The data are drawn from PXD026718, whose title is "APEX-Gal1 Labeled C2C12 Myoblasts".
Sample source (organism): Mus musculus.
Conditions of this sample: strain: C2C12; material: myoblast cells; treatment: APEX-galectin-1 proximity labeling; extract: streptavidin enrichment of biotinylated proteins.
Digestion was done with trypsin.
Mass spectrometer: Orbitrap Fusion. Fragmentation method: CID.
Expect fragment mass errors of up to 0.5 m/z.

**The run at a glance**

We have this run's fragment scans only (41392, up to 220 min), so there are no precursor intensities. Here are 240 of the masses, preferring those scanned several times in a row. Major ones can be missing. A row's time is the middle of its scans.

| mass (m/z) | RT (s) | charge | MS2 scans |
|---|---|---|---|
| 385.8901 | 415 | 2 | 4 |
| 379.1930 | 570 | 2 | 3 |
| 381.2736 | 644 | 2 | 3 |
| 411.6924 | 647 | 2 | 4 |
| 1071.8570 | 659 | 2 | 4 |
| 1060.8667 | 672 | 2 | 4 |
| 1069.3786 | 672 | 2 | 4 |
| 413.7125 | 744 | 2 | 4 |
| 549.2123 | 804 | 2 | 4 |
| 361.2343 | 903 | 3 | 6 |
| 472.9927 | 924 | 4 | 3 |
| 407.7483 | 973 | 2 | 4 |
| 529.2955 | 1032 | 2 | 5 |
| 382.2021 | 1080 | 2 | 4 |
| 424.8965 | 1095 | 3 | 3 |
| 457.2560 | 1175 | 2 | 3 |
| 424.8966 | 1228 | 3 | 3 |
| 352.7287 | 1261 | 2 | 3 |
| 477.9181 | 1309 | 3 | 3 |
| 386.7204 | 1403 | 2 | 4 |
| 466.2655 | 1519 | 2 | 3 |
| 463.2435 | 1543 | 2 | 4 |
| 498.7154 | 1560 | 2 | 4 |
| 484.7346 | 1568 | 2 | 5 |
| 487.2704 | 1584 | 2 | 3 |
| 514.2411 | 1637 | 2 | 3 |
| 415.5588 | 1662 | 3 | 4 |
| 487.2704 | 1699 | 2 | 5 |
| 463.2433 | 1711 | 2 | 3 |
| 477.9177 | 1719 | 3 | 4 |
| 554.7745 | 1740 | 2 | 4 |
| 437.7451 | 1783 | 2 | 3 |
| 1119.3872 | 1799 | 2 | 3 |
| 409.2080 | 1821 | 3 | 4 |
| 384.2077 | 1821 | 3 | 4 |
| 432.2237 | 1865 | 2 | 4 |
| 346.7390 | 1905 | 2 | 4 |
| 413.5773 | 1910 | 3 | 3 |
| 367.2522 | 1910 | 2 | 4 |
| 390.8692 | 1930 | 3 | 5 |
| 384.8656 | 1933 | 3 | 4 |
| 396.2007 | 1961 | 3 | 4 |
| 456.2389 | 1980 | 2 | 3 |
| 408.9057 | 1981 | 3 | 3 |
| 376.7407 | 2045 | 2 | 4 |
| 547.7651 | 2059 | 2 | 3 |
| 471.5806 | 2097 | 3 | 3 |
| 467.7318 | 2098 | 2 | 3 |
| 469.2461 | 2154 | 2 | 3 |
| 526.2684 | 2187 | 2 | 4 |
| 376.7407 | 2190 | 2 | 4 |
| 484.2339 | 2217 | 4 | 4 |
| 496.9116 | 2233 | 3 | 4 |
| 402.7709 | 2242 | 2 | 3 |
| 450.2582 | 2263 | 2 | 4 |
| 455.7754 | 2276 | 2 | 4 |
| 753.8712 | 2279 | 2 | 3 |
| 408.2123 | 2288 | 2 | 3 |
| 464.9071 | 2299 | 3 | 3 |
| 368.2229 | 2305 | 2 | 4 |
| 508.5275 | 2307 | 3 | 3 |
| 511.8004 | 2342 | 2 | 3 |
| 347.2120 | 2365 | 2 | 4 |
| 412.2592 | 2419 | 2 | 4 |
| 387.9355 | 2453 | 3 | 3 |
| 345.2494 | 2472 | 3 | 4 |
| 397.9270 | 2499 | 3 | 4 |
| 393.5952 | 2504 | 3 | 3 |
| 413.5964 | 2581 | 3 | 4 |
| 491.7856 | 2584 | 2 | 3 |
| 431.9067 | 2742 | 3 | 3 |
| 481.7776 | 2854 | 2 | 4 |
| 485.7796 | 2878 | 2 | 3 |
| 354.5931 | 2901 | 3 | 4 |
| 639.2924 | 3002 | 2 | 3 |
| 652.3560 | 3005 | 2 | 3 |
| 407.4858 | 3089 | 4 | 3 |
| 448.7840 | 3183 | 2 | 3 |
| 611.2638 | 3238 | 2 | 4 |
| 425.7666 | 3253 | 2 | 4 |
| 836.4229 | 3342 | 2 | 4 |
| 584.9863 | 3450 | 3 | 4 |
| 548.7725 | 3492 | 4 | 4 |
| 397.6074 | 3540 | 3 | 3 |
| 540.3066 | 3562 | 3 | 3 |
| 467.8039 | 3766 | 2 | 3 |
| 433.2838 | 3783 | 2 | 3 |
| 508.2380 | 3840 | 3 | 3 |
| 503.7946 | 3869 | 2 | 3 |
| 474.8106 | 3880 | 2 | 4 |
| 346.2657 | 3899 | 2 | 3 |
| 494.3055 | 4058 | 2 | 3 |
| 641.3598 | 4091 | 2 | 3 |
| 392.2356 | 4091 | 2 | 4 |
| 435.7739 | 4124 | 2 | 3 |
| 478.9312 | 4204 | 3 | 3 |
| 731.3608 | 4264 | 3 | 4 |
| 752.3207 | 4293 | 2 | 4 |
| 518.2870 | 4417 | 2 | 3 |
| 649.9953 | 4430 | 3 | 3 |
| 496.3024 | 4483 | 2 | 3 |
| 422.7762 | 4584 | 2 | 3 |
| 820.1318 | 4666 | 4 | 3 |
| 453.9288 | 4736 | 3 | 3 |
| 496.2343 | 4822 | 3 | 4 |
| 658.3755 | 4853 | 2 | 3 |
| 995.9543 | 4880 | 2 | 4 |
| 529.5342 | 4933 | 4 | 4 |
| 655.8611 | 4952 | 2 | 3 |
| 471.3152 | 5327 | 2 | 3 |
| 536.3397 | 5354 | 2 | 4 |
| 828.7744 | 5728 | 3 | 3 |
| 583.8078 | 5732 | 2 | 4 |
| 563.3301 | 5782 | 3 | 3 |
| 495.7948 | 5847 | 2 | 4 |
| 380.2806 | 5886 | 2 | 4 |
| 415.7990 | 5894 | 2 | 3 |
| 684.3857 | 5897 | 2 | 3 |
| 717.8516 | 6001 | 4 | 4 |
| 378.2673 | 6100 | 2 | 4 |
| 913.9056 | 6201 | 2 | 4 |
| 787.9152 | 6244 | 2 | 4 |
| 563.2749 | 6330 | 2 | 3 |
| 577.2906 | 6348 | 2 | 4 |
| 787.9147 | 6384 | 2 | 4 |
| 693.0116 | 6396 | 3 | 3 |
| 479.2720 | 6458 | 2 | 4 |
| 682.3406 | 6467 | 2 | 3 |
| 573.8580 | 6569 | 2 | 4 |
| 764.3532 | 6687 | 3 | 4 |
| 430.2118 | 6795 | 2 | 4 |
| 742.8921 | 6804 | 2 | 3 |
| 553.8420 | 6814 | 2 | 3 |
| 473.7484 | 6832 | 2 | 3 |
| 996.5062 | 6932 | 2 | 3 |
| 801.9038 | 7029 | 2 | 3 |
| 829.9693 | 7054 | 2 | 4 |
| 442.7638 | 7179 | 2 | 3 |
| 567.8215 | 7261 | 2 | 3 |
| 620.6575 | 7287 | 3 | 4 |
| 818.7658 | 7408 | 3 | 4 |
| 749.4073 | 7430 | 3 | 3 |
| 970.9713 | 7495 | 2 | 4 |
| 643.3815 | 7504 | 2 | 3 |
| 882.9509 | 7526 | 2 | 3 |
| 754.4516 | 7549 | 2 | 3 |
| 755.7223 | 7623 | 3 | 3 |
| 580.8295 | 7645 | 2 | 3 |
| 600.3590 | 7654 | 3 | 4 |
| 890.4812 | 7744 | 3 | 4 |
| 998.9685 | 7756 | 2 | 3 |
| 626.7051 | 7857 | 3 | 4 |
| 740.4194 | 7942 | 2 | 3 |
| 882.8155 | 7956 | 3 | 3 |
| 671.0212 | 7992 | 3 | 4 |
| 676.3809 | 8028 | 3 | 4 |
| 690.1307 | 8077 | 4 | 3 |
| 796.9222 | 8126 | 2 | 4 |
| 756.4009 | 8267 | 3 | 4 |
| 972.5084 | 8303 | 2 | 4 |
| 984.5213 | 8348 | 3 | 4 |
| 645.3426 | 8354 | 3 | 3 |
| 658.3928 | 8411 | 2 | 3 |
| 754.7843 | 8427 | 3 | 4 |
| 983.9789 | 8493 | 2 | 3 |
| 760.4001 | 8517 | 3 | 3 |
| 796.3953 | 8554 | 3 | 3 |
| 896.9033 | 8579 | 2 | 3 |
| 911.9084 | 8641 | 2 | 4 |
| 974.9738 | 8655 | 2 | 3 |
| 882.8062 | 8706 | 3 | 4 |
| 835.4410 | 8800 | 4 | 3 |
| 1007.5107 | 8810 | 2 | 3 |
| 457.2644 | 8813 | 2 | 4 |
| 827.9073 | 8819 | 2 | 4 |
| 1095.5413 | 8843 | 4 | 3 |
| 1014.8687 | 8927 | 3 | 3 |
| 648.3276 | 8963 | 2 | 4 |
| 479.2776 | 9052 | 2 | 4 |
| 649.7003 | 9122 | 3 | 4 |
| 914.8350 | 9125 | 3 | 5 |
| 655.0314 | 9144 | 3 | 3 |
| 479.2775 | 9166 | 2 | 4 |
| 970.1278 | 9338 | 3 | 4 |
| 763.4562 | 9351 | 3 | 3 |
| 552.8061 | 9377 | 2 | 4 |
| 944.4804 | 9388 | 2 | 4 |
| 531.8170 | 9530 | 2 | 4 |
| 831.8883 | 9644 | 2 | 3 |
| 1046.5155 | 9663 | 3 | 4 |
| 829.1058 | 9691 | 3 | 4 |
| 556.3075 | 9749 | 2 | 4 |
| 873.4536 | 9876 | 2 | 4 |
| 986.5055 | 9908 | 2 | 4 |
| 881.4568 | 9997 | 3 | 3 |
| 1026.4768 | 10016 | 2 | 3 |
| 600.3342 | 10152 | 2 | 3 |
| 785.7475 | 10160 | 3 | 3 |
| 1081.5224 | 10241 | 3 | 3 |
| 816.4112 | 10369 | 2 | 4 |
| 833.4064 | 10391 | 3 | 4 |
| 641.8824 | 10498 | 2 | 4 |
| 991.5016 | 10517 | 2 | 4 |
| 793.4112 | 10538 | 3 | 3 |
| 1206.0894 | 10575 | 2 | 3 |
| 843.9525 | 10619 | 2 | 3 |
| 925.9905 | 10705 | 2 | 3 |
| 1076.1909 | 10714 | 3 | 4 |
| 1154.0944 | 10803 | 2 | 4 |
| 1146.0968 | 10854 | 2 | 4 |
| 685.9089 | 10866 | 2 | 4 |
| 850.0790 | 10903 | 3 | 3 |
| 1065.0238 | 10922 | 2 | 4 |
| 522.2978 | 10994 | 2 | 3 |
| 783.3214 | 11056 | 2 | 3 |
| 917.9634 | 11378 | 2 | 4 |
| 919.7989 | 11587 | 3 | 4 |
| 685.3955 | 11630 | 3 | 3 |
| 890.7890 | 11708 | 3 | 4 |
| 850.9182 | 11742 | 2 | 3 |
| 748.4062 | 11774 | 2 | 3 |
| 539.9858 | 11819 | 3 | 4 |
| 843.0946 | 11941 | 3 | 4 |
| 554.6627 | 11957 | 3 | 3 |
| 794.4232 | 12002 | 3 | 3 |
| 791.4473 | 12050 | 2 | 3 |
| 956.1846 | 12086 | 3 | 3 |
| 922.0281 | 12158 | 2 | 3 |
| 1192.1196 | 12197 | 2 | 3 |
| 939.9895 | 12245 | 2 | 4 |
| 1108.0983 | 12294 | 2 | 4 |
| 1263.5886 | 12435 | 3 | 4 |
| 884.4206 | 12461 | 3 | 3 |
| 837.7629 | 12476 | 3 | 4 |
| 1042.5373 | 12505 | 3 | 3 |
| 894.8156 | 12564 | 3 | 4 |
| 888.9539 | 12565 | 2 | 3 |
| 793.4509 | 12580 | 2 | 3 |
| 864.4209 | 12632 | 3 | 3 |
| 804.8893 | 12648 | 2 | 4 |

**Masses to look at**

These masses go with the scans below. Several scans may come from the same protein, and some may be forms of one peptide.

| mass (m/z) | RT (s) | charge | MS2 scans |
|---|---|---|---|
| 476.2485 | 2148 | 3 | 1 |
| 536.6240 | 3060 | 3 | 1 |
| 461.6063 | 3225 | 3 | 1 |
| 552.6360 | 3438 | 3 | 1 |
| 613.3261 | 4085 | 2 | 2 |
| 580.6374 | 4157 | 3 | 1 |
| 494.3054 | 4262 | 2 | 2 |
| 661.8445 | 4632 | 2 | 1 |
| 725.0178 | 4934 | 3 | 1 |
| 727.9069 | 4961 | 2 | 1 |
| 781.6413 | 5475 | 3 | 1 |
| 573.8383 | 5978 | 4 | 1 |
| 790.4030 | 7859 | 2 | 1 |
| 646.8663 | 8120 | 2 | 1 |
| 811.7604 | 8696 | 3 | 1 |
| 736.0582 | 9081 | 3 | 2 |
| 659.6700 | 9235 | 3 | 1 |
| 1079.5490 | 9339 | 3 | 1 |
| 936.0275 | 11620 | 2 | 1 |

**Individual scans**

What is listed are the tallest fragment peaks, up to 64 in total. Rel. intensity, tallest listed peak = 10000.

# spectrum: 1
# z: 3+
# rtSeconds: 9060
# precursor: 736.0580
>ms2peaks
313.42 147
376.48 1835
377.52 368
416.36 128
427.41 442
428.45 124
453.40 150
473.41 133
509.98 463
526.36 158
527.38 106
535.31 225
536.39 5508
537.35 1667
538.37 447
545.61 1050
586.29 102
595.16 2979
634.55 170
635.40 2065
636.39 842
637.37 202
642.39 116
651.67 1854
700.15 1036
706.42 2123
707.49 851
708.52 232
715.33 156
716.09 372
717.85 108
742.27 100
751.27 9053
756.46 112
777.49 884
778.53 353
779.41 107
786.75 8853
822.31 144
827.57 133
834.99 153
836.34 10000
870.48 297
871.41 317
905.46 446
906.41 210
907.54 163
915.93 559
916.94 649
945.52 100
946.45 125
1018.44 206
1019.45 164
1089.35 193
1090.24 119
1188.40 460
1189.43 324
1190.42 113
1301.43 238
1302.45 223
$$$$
Candidate peptides:
#1 (+229.16)-DAPEGGFDAVLQAAVC(+57.02)K(+229.16) (very high, 99%)
Marked peaks: {"376.48": "y1+", "536.39": "y2+", "635.40": "y3+", "706.42": "y4+", "777.49": "y5+", "905.46": "y6+", "1018.44": "b8+", "545.61": "b9++", "1188.40": "b10+", "651.67": "b11++", "751.27": "b13++", "786.75": "b14++", "836.34": "b15++", "915.93": "b16++", "595.16": "y9++ or b10++", "377.52": "y1+ 13C", "537.35": "y2+ 13C", "636.39": "y3+ 13C", "707.49": "y4+ 13C", "778.53": "y5+ 13C", "906.41": "y6+ 13C", "1019.45": "b8+ 13C", "1189.43": "b10+ 13C"}

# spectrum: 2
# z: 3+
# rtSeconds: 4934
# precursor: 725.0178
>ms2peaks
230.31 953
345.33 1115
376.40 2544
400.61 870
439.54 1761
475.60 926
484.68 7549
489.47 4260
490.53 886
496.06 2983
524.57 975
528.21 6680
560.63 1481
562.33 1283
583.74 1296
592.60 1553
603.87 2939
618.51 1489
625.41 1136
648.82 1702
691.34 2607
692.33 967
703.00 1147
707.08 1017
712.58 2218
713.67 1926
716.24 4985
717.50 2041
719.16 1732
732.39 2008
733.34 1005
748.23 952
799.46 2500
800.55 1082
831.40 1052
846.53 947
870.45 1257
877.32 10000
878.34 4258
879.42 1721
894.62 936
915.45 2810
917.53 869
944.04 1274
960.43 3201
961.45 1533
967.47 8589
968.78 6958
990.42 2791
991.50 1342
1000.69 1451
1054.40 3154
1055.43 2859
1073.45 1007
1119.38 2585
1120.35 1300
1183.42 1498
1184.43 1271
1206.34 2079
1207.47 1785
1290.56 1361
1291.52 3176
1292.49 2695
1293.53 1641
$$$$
Candidate peptides:
#1 (+229.16)-N(+0.98)GC(+57.02)EGEIESPASSTHVLR (high, 95%)
Marked peaks: {"625.41": "y5+", "799.46": "y7+", "870.45": "y8+", "967.47": "y9+", "484.68": "y9++", "1054.40": "y10+", "528.21": "y10++", "1183.42": "y11+", "592.60": "y11++", "648.82": "y12++", "345.33": "b1+", "562.33": "b3+", "691.34": "b4+", "748.23": "b5+", "877.32": "b6+", "990.42": "b7+", "1119.38": "b8+", "1206.34": "b9+", "603.87": "b9++", "719.16": "prec-H2O+++", "692.33": "b4+ 13C", "800.55": "y7+ 13C", "878.34": "b6+ 13C", "991.50": "b7+ 13C", "1120.35": "b8+ 13C", "1184.43": "y11+ 13C", "1207.47": "b9+ 13C"}

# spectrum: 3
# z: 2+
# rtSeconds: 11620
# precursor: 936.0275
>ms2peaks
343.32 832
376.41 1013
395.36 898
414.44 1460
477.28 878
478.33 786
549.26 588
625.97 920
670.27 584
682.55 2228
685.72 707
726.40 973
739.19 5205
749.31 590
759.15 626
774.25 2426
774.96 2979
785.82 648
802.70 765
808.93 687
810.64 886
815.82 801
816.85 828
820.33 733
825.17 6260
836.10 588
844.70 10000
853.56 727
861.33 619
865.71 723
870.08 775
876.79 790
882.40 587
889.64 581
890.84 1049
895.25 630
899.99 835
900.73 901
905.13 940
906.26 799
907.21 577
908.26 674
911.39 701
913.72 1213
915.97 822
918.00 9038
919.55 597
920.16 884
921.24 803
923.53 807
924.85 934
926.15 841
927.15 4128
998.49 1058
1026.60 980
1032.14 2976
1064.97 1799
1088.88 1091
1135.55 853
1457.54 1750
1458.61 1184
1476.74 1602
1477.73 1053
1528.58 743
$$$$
Candidate peptides:
#1 (+229.16)-IAPNTPQLADLIATGF (high, 85%)
Marked peaks: {"395.36": "y4+", "1457.54": "y14+", "1528.58": "y15+", "343.32": "b1+", "414.44": "b2+", "726.40": "b5+", "1135.55": "b9+", "1476.74": "b12+", "923.53": "a7+", "927.15": "prec-H2O++", "1458.61": "y14+ 13C", "1477.73": "b12+ 13C"}

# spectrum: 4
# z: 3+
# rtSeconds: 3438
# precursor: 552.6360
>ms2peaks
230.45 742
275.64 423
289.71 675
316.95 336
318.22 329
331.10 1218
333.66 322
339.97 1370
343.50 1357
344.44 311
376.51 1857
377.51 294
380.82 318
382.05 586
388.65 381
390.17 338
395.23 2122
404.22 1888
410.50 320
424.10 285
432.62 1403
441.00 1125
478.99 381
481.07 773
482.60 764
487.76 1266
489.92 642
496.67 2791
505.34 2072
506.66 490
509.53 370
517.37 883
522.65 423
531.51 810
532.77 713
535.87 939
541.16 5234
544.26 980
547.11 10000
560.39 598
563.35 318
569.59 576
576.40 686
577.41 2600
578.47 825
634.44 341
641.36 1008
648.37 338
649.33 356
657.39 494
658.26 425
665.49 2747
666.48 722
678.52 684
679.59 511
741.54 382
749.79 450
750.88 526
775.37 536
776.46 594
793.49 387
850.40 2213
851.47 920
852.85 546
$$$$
Candidate peptides:
#1 (+229.16)-IPHTQGQC(+57.02)EK(+229.16) (very high, 99%)
Marked peaks: {"376.51": "y1+", "505.34": "y2+", "665.49": "y3+", "793.49": "y4+", "850.40": "y5+", "489.92": "y6++", "657.39": "y9++", "343.50": "b1+", "577.41": "b3+", "678.52": "b4+", "339.97": "b4++", "404.22": "b5++", "432.62": "b6++", "496.67": "b7++", "576.40": "b8++", "531.51": "y7-H2O++", "547.11": "prec-H2O+++", "377.51": "y1+ 13C", "578.47": "b3+ 13C", "666.48": "y3+ 13C", "851.47": "y5+ 13C"}

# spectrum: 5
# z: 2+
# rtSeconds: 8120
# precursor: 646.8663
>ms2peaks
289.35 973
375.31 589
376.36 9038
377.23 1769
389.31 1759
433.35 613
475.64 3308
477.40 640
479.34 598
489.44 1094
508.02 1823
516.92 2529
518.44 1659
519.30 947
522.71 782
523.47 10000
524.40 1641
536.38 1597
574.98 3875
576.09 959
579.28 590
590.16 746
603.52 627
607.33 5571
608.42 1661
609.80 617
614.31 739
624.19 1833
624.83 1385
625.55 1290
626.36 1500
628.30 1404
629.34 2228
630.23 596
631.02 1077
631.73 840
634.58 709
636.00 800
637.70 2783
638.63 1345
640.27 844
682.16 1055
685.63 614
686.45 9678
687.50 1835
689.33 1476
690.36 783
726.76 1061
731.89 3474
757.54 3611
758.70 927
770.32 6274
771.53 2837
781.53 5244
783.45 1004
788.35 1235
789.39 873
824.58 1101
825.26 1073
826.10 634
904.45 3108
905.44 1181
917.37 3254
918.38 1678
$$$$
Candidate peptides:
#1 FLQFAYFK(+229.16) (very high, 99%)
Marked peaks: {"376.36": "y1+", "523.47": "y2+", "686.45": "y3+", "757.54": "y4+", "904.45": "y5+", "516.92": "y6++", "389.31": "b3+", "536.38": "b4+", "607.33": "b5+", "770.32": "b6+", "917.37": "b7+", "579.28": "a5+", "377.23": "y1+ 13C", "524.40": "y2+ 13C", "608.42": "b5+ 13C", "687.50": "y3+ 13C", "758.70": "y4+ 13C", "905.44": "y5+ 13C", "918.38": "b7+ 13C"}

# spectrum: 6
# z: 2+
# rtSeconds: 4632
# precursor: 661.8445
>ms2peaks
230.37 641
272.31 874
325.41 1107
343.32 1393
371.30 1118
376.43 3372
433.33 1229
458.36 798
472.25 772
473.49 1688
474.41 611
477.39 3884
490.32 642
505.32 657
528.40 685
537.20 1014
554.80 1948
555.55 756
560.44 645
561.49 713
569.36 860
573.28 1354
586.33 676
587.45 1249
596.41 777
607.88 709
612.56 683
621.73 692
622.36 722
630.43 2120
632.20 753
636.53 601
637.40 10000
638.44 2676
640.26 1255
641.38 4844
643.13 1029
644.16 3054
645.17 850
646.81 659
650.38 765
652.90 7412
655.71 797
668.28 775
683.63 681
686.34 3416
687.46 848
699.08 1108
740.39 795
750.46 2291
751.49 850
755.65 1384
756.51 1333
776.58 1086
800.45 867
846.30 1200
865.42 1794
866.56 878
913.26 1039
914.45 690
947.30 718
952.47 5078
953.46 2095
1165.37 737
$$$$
Candidate peptides:
#1 VDGVSDIC(+57.02)TK(+229.16) (very high, 99%)
Marked peaks: {"376.43": "y1+", "477.39": "y2+", "637.40": "y3+", "750.46": "y4+", "865.42": "y5+", "433.33": "y5++", "952.47": "y6+", "554.80": "y8++", "612.56": "y9++", "371.30": "b4+", "458.36": "b5+", "573.28": "b6+", "686.34": "b7+", "846.30": "b8+", "947.30": "b9+", "668.28": "b7-H2O+", "652.90": "prec-H2O++", "638.44": "y3+ 13C", "687.46": "b7+ 13C", "751.49": "y4+ 13C", "866.56": "y5+ 13C", "953.46": "y6+ 13C"}

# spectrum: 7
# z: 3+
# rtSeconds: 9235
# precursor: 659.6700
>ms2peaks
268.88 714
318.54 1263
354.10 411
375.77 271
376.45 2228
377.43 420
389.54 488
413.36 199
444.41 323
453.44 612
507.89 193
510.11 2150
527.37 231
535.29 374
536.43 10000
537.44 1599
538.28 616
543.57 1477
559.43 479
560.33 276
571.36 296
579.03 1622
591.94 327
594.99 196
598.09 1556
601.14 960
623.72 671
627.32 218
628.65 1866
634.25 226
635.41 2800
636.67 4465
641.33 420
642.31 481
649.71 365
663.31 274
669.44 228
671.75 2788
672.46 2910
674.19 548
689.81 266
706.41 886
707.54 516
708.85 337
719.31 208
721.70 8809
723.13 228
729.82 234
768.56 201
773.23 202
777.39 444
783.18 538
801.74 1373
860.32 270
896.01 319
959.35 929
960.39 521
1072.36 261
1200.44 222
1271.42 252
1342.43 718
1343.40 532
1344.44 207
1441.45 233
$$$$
Against scan 1, the neutral mass is about 229.16 Da lighter. Shared peaks include scan 1's y1+, y2+, y3+, y4+ and y5+. Moved by the same mass, divided by the ion's charge: scan 1's b10+ to 959.35, b13++ to 636.67, b14++ to 671.75, b15++ to 721.70, b16++ to 801.74.
Candidate peptides:
#1 DAPEGGFDAVLQAAVC(+57.02)K(+229.16) (very high, 99%)
Marked peaks: {"376.45": "y1+", "536.43": "y2+", "268.88": "y2++", "635.41": "y3+", "318.54": "y3++", "706.41": "y4+", "777.39": "y5+", "453.44": "y6++", "559.43": "y8++", "783.18": "y13++", "896.01": "y15++", "413.36": "b4+", "527.37": "b6+", "674.19": "b7+", "860.32": "b9+", "959.35": "b10+", "1072.36": "b11+", "1200.44": "b12+", "601.14": "b12++", "1271.42": "b13+", "636.67": "b13++", "1342.43": "b14+", "671.75": "b14++", "721.70": "b15++", "801.74": "b16++", "627.32": "b13-H2O++", "510.11": "y7++ or b6-NH3+", "377.43": "y1+ 13C", "537.44": "y2+ 13C", "707.54": "y4+ 13C", "960.39": "b10+ 13C", "1343.40": "b14+ 13C"}

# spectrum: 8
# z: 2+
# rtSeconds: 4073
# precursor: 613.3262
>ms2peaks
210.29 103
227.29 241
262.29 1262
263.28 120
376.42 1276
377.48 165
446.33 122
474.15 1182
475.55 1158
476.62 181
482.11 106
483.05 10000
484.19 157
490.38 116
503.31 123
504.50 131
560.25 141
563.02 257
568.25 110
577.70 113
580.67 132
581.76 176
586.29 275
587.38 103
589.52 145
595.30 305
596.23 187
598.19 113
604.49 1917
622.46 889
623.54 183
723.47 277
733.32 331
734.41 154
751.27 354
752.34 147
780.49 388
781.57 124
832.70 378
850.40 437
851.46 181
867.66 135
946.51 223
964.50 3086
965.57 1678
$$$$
Candidate peptides:
#1 TC(+57.02)PSGTFVK(+229.16) (very high, 99%)
Marked peaks: {"376.42": "y1+", "475.55": "y2+", "622.46": "y3+", "723.47": "y4+", "780.49": "y5+", "964.50": "y7+", "483.05": "y7++", "563.02": "y8++", "262.29": "b2+", "751.27": "b7+", "850.40": "b8+", "946.51": "y7-H2O+", "474.15": "y7-H2O++", "586.29": "b6-H2O+", "733.32": "b7-H2O+", "377.48": "y1+ 13C", "476.62": "y2+ 13C", "587.38": "b6-H2O+ 13C", "623.54": "y3+ 13C", "734.41": "b7-H2O+ 13C", "752.34": "b7+ 13C", "781.57": "y5+ 13C", "851.46": "b8+ 13C", "965.57": "y7+ 13C"}

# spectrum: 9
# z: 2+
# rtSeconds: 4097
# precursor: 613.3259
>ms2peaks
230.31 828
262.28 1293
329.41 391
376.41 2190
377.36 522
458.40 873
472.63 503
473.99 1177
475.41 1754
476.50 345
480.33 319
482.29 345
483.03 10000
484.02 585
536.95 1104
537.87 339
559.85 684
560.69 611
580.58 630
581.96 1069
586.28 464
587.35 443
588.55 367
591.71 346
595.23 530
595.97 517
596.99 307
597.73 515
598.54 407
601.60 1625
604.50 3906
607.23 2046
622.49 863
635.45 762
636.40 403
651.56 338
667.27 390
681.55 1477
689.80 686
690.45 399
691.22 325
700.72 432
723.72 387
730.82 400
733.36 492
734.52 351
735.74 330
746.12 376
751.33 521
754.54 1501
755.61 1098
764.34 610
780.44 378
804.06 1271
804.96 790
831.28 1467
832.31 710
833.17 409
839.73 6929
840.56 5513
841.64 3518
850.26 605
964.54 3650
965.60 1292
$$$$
Same precursor as scan 8 and at about the same time. The peaks in common include that scan's b2+, b7+, y1+, y2+, y3+, y5+, y7+ and y7++.
Candidate peptides:
#1 TC(+57.02)PSGTFVK(+229.16) (very high, 99%)
Marked peaks: {"376.41": "y1+", "475.41": "y2+", "622.49": "y3+", "780.44": "y5+", "964.54": "y7+", "483.03": "y7++", "262.28": "b2+", "751.33": "b7+", "458.40": "y2-NH3+", "473.99": "y7-H2O++", "586.28": "b6-H2O+", "733.36": "b7-H2O+", "604.50": "prec-H2O++", "377.36": "y1+ 13C", "476.50": "y2+ 13C", "965.60": "y7+ 13C"}

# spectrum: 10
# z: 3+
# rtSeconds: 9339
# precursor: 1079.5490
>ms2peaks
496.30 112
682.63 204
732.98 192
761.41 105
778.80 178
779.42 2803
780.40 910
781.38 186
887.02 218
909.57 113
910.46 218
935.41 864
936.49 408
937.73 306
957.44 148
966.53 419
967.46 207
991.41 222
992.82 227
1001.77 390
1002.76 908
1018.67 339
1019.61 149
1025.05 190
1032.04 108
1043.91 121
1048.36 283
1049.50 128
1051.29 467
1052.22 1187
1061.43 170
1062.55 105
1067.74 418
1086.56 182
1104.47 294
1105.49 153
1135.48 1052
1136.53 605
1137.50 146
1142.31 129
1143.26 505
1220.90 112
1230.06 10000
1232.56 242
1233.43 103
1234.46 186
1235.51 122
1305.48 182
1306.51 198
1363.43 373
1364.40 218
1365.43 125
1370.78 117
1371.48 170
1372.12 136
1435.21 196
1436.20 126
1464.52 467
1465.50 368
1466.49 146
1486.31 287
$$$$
Candidate peptides:
#1 (+229.16)-GSSATGSDVIQMTPQEIAVSLRPGEQTTF (very high, 99%)
Marked peaks: {"779.42": "y7+", "935.41": "y8+", "1048.36": "y9+", "1135.48": "y10+", "887.02": "y16++", "1002.76": "y18++", "991.41": "b9+", "1104.47": "b10+", "1232.56": "b11+", "1464.52": "b13+", "966.53": "b17++", "1230.06": "b22++", "992.82": "b18-H2O++", "780.40": "y7+ 13C", "936.49": "y8+ 13C", "1049.50": "y9+ 13C", "1105.49": "b10+ 13C", "1136.53": "y10+ 13C", "1233.43": "b11+ 13C", "1465.50": "b13+ 13C"}

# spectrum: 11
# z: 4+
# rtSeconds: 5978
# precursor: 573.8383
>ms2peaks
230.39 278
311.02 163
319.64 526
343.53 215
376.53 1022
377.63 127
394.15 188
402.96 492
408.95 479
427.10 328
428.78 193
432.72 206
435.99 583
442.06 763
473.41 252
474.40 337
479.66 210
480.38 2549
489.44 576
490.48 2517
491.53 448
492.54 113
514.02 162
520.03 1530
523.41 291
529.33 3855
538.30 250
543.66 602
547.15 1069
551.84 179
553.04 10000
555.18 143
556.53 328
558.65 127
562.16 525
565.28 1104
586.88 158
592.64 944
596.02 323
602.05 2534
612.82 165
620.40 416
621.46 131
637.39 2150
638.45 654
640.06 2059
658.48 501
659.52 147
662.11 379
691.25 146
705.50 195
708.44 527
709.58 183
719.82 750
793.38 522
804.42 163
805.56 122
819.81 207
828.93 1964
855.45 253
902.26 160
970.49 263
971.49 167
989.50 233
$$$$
Candidate peptides:
#1 (+229.16)-K(+229.16)PISTHTVDFAFNK(+229.16) (very high, 99%)
Marked peaks: {"376.53": "y1+", "490.48": "y2+", "637.39": "y3+", "708.44": "y4+", "855.45": "y5+", "970.49": "y6+", "662.11": "b8++", "480.38": "b9+++", "529.33": "b10+++", "828.93": "b11++", "553.04": "b11+++", "602.05": "b12+++", "640.06": "b13+++", "473.41": "y2-NH3+", "620.40": "y3-NH3+", "377.63": "y1+ 13C", "491.53": "y2+ 13C", "621.46": "y3-NH3+ 13C", "638.45": "y3+ 13C", "709.58": "y4+ 13C", "971.49": "y6+ 13C"}

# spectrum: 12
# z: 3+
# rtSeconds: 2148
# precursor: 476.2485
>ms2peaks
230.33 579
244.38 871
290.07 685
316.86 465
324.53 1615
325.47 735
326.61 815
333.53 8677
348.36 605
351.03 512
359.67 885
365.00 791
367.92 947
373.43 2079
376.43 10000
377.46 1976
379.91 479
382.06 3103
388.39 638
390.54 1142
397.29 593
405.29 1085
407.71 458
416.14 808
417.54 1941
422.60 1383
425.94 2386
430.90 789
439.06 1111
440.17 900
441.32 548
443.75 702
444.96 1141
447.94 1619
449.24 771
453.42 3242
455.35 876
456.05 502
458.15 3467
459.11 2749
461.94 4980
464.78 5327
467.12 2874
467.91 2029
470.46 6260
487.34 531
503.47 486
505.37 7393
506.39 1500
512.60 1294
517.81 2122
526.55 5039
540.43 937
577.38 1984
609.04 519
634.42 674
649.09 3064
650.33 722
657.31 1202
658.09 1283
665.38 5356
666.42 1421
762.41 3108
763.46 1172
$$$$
Relative to scan 4, the neutral mass is about 229.16 Da lighter. Recurring here: scan 4's y1+, y2+, y3+ and y9++. Shifted by that mass, divided by the ion's charge: scan 4's b3+ to 348.36, b4+ to 449.24, b7++ to 382.06, b8++ to 461.94.
Candidate peptides:
#1 IPHTQGQC(+57.02)EK(+229.16) (very high, 99%)
Marked peaks: {"376.43": "y1+", "505.37": "y2+", "665.38": "y3+", "397.29": "y4++", "425.94": "y5++", "540.43": "y7++", "609.04": "y8++", "657.31": "y9++", "348.36": "b3+", "449.24": "b4+", "577.38": "b5+", "634.42": "b6+", "762.41": "b7+", "382.06": "b7++", "461.94": "b8++", "526.55": "b9++", "487.34": "y2-H2O+", "470.46": "prec-H2O+++", "377.46": "y1+ 13C", "506.39": "y2+ 13C", "666.42": "y3+ 13C", "763.46": "b7+ 13C"}

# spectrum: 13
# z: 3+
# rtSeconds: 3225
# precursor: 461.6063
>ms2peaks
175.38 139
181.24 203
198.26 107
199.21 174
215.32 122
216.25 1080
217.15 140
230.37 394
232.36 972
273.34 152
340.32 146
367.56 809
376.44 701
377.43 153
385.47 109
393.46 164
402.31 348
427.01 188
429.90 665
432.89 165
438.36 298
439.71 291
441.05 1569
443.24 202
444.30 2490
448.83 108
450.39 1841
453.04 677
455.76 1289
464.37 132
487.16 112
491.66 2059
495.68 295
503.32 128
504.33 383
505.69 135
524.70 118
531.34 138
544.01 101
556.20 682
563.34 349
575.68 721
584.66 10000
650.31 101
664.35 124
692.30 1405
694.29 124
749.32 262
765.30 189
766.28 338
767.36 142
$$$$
Candidate peptides:
#1 SQGETFK(+229.16)K(+229.16) (very high, 99%)
Marked peaks: {"376.44": "y1+", "367.56": "y2++", "441.05": "y3++", "491.66": "y4++", "556.20": "y5++", "584.66": "y6++", "216.25": "b2+", "402.31": "b4+", "504.33": "b7++", "455.76": "prec-H2O+++", "377.43": "y1+ 13C"}

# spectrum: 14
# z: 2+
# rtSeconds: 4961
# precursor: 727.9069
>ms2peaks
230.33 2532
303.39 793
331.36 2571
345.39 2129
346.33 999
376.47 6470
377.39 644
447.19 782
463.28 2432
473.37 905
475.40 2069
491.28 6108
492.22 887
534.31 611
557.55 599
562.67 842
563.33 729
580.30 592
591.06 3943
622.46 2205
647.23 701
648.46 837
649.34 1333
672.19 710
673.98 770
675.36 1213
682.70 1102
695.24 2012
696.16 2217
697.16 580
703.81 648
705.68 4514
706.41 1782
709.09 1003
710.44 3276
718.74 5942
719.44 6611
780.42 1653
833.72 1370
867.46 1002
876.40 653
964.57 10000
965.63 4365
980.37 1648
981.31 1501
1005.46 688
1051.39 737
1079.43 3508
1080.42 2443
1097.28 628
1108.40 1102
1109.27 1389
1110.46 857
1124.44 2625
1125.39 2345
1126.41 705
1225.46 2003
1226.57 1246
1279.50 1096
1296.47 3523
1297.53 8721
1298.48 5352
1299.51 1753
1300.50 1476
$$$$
Against scan 8, the neutral mass is about 229.16 Da heavier. The peaks in common include that scan's y1+, y2+, y3+, y5+ and y7+. Moved by the same mass: that scan's b2+ to 491.28, b7+ to 980.37, b8+ to 1079.43.
Candidate peptides:
#1 (+229.16)-TC(+57.02)PSGTFVK(+229.16) (very high, 99%)
Marked peaks: {"376.47": "y1+", "475.40": "y2+", "622.46": "y3+", "780.42": "y5+", "867.46": "y6+", "964.57": "y7+", "1124.44": "y8+", "331.36": "b1+", "491.28": "b2+", "675.36": "b4+", "980.37": "b7+", "1079.43": "b8+", "706.41": "y4-NH3+", "473.37": "b2-H2O+", "303.39": "a1+", "463.28": "a2+", "647.23": "a4+", "718.74": "prec-H2O++", "377.39": "y1+ 13C", "492.22": "b2+ 13C", "965.63": "y7+ 13C", "1080.42": "b8+ 13C", "1125.39": "y8+ 13C"}

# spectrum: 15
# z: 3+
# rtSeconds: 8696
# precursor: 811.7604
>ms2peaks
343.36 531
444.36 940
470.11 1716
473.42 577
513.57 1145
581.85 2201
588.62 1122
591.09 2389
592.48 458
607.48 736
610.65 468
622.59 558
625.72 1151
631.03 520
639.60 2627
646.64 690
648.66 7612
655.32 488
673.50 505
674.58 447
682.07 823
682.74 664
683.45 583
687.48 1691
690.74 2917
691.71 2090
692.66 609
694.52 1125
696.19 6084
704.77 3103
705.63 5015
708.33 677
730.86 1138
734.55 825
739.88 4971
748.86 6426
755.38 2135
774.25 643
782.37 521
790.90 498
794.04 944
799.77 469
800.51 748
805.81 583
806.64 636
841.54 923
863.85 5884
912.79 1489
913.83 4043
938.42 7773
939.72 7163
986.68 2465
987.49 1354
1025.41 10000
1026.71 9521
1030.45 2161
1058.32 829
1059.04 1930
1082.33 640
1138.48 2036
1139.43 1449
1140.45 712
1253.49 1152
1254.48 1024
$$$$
Candidate peptides:
#1 LGFGSFVDK(+229.16)DISPFSYTAPR (very high, 99%)
Marked peaks: {"444.36": "y4+", "694.52": "y6+", "841.54": "y7+", "938.42": "y8+", "1025.41": "y9+", "1138.48": "y10+", "1253.49": "y11+", "863.85": "y13++", "912.79": "y14++", "1030.45": "y16++", "1059.04": "y17++", "755.38": "y18+++", "774.25": "y19+++", "708.33": "b7+", "648.66": "b10++", "704.77": "b11++", "748.86": "b12++", "913.83": "b15++", "591.09": "b9++ or b6-H2O+", "986.68": "y15++ or b16-H2O++", "1139.43": "y10+ 13C", "1254.48": "y11+ 13C"}

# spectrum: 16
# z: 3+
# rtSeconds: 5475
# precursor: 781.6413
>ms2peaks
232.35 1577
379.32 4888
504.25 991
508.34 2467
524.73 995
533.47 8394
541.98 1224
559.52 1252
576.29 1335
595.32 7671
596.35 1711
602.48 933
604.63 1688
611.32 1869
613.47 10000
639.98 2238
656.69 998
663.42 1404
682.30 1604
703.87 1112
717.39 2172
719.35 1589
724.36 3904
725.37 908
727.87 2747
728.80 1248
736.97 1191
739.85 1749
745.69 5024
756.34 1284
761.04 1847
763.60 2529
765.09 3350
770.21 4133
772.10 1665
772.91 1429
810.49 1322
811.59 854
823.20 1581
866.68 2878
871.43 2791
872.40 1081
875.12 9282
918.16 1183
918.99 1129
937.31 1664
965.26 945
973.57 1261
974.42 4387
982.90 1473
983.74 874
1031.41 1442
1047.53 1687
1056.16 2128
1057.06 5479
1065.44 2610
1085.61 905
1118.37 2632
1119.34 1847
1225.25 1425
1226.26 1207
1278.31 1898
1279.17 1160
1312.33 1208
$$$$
Candidate peptides:
#1 (+229.16)-GEC(+57.02)SC(+57.02)NQC(+57.02)SC(+57.02)FESEFGR (very high, 99%)
Marked peaks: {"379.32": "y3+", "508.34": "y4+", "595.32": "y5+", "724.36": "y6+", "871.43": "y7+", "1031.41": "y8+", "1118.37": "y9+", "639.98": "y10++", "703.87": "y11++", "761.04": "y12++", "576.29": "b3+", "663.42": "b4+", "937.31": "b6+", "1065.44": "b7+", "533.47": "b7++", "613.47": "b8++", "656.69": "b9++", "736.97": "b10++", "810.49": "b11++", "875.12": "b12++", "982.90": "b14++", "727.87": "b10-H2O++", "1047.53": "b15-H2O++ or b7-H2O+", "596.35": "y5+ 13C", "725.37": "y6+ 13C", "872.40": "y7+ 13C", "1119.34": "y9+ 13C"}

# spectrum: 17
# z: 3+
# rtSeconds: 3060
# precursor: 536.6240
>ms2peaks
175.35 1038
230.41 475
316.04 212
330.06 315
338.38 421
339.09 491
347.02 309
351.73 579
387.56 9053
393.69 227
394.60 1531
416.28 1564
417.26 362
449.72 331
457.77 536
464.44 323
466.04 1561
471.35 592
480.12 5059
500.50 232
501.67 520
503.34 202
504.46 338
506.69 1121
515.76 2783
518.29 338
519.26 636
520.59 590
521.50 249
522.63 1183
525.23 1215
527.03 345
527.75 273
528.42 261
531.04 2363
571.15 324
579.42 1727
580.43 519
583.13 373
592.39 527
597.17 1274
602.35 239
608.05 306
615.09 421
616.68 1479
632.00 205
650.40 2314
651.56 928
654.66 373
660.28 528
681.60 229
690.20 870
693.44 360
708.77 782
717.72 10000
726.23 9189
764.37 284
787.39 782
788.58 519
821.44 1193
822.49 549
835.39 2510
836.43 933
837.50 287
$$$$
Candidate peptides:
#1 (+229.16)-AK(+229.16)DGQIC(+57.02)SDR (high, 90%)
Marked peaks: {"175.35": "y1+", "650.40": "y5+", "835.39": "y7+", "654.66": "y9++", "387.56": "b3++", "480.12": "b5++", "616.68": "b7++", "717.72": "b9++", "519.26": "y4-H2O+", "531.04": "prec-H2O+++", "651.56": "y5+ 13C", "836.43": "y7+ 13C"}

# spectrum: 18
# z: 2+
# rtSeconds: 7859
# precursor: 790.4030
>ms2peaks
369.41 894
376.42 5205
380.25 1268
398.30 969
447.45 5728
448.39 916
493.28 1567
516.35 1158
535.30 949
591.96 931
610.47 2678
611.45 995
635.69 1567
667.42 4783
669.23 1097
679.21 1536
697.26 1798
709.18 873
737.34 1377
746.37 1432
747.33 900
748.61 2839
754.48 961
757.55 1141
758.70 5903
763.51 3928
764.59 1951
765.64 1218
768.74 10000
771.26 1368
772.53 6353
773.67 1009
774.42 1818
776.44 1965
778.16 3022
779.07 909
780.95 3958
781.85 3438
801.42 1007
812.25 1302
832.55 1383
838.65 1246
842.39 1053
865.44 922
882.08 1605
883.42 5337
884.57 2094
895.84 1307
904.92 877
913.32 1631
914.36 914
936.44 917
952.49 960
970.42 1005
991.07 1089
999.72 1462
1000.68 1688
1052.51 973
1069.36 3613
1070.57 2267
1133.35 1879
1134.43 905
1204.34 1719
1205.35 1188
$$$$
Candidate peptides:
#1 FYSLWDTGYAK(+229.16) (very high, 99%)
Marked peaks: {"376.42": "y1+", "447.45": "y2+", "610.47": "y3+", "667.42": "y4+", "768.74": "y5+", "883.42": "y6+", "1069.36": "y7+", "535.30": "y7++", "591.96": "y8++", "398.30": "b3+", "697.26": "b5+", "812.25": "b6+", "913.32": "b7+", "970.42": "b8+", "1133.35": "b9+", "1204.34": "b10+", "865.44": "y6-H2O+", "1052.51": "y7-NH3+", "380.25": "b3-H2O+", "493.28": "b4-H2O+", "679.21": "b5-H2O+", "780.95": "prec-H2O++", "448.39": "y2+ 13C", "611.45": "y3+ 13C", "884.57": "y6+ 13C", "914.36": "b7+ 13C", "1134.43": "b9+ 13C", "1205.35": "b10+ 13C"}

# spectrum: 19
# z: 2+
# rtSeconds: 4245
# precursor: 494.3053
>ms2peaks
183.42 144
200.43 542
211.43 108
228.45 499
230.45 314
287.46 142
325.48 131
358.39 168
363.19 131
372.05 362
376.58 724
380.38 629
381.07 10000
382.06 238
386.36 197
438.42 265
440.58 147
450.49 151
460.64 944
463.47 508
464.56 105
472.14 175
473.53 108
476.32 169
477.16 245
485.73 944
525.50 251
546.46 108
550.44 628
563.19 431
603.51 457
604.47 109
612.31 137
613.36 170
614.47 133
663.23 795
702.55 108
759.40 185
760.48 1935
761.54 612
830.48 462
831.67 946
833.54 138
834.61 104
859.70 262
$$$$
Candidate peptides:
#1 NLPLSSK(+229.16) (high, 95%)
Marked peaks: {"376.58": "y1+", "463.47": "y2+", "550.44": "y3+", "760.48": "y5+", "381.07": "y5++", "228.45": "b2+", "438.42": "b4+", "525.50": "b5+", "200.43": "a2+", "485.73": "prec-H2O++", "464.56": "y2+ 13C", "761.54": "y5+ 13C"}

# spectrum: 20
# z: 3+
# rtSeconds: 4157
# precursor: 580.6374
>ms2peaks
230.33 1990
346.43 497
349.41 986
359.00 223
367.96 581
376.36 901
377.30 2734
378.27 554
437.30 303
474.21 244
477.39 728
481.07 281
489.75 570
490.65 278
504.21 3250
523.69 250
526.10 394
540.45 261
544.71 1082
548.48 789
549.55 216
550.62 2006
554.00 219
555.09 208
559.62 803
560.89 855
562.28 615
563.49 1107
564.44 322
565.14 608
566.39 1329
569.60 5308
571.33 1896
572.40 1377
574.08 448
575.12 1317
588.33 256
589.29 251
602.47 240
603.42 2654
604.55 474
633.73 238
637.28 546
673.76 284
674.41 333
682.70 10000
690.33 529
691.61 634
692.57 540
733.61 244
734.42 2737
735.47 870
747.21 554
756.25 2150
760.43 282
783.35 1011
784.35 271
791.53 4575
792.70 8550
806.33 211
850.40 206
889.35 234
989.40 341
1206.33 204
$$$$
Candidate peptides:
#1 (+229.16)-FPESC(+57.02)RPC(+57.02)TK(+229.16) (very high, 99%)
Marked peaks: {"376.36": "y1+", "477.39": "y2+", "734.42": "y4+", "569.60": "y7++", "377.30": "b1+", "474.21": "b2+", "603.42": "b3+", "690.33": "b4+", "850.40": "b5+", "504.21": "b6++", "349.41": "a1+", "682.70": "y9++ or b9++", "378.27": "b1+ 13C", "604.55": "b3+ 13C", "735.47": "y4+ 13C"}

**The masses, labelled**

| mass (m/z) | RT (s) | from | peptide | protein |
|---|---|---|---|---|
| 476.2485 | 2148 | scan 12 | IPHTQGQC(+57.02)EK(+229.16) | Tnfrsf23 (or a close relative) |
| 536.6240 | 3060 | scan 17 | (+229.16)-AK(+229.16)DGQIC(+57.02)SDR | Itgb5 |
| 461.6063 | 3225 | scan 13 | SQGETFK(+229.16)K(+229.16) | Evi2a |
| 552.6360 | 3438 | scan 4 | (+229.16)-IPHTQGQC(+57.02)EK(+229.16) | Tnfrsf23 (or a close relative) |
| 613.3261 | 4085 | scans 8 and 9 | TC(+57.02)PSGTFVK(+229.16) | Tnfrsf23 |
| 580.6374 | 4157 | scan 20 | (+229.16)-FPESC(+57.02)RPC(+57.02)TK(+229.16) | Tnfrsf23 (or a close relative) |
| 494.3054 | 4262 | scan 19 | NLPLSSK(+229.16) | Itgb5 |
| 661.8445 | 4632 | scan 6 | VDGVSDIC(+57.02)TK(+229.16) | Nomo1 |
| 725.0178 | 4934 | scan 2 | (+229.16)-N(+0.98)GC(+57.02)EGEIESPASSTHVLR | Itgb5 |
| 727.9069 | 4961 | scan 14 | (+229.16)-TC(+57.02)PSGTFVK(+229.16) | Tnfrsf23 |
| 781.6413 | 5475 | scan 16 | (+229.16)-GEC(+57.02)SC(+57.02)NQC(+57.02)SC(+57.02)FESEFGR | Itgb5 |
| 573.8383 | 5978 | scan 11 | (+229.16)-K(+229.16)PISTHTVDFAFNK(+229.16) | Itgb5 |
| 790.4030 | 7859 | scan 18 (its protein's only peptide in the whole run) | FYSLWDTGYAK(+229.16) | Stt3b (rests on one peptide) |
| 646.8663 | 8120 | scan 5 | FLQFAYFK(+229.16) | Crtap |
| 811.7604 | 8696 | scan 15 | LGFGSFVDK(+229.16)DISPFSYTAPR | Itgb5 |
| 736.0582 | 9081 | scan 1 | (+229.16)-DAPEGGFDAVLQAAVC(+57.02)K(+229.16) | Itgb5 |
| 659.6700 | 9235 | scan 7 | DAPEGGFDAVLQAAVC(+57.02)K(+229.16) | Itgb5 |
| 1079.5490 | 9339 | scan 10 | (+229.16)-GSSATGSDVIQMTPQEIAVSLRPGEQTTF | Itgb5 |
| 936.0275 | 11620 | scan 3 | (+229.16)-IAPNTPQLADLIATGF | Nomo1 |

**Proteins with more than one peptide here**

- Scans 1, 2, 7, 10, 11, 15, 16, 17 and 19: 8 peptides of Integrin beta-5 (Itgb5, O70309). These scans cover residues 73-126, 177-196, 244-260, 526-542, 596-605 and 776-789 of its 798 residues.
- Scans 3 and 6: 2 peptides of BOS complex subunit NOMO1 (Nomo1, Q6GQT9). These scans cover residues 101-110 and 385-400 of its 1214 residues.
- Scans 4, 8, 9, 12, 14 and 20: 3 peptides of Tumor necrosis factor receptor superfamily member 23 (Tnfrsf23, Q9ER63). These scans cover residues 52-60, 65-74 and 127-136 of its 176 residues. 2 of the peptides could also come from a close relative.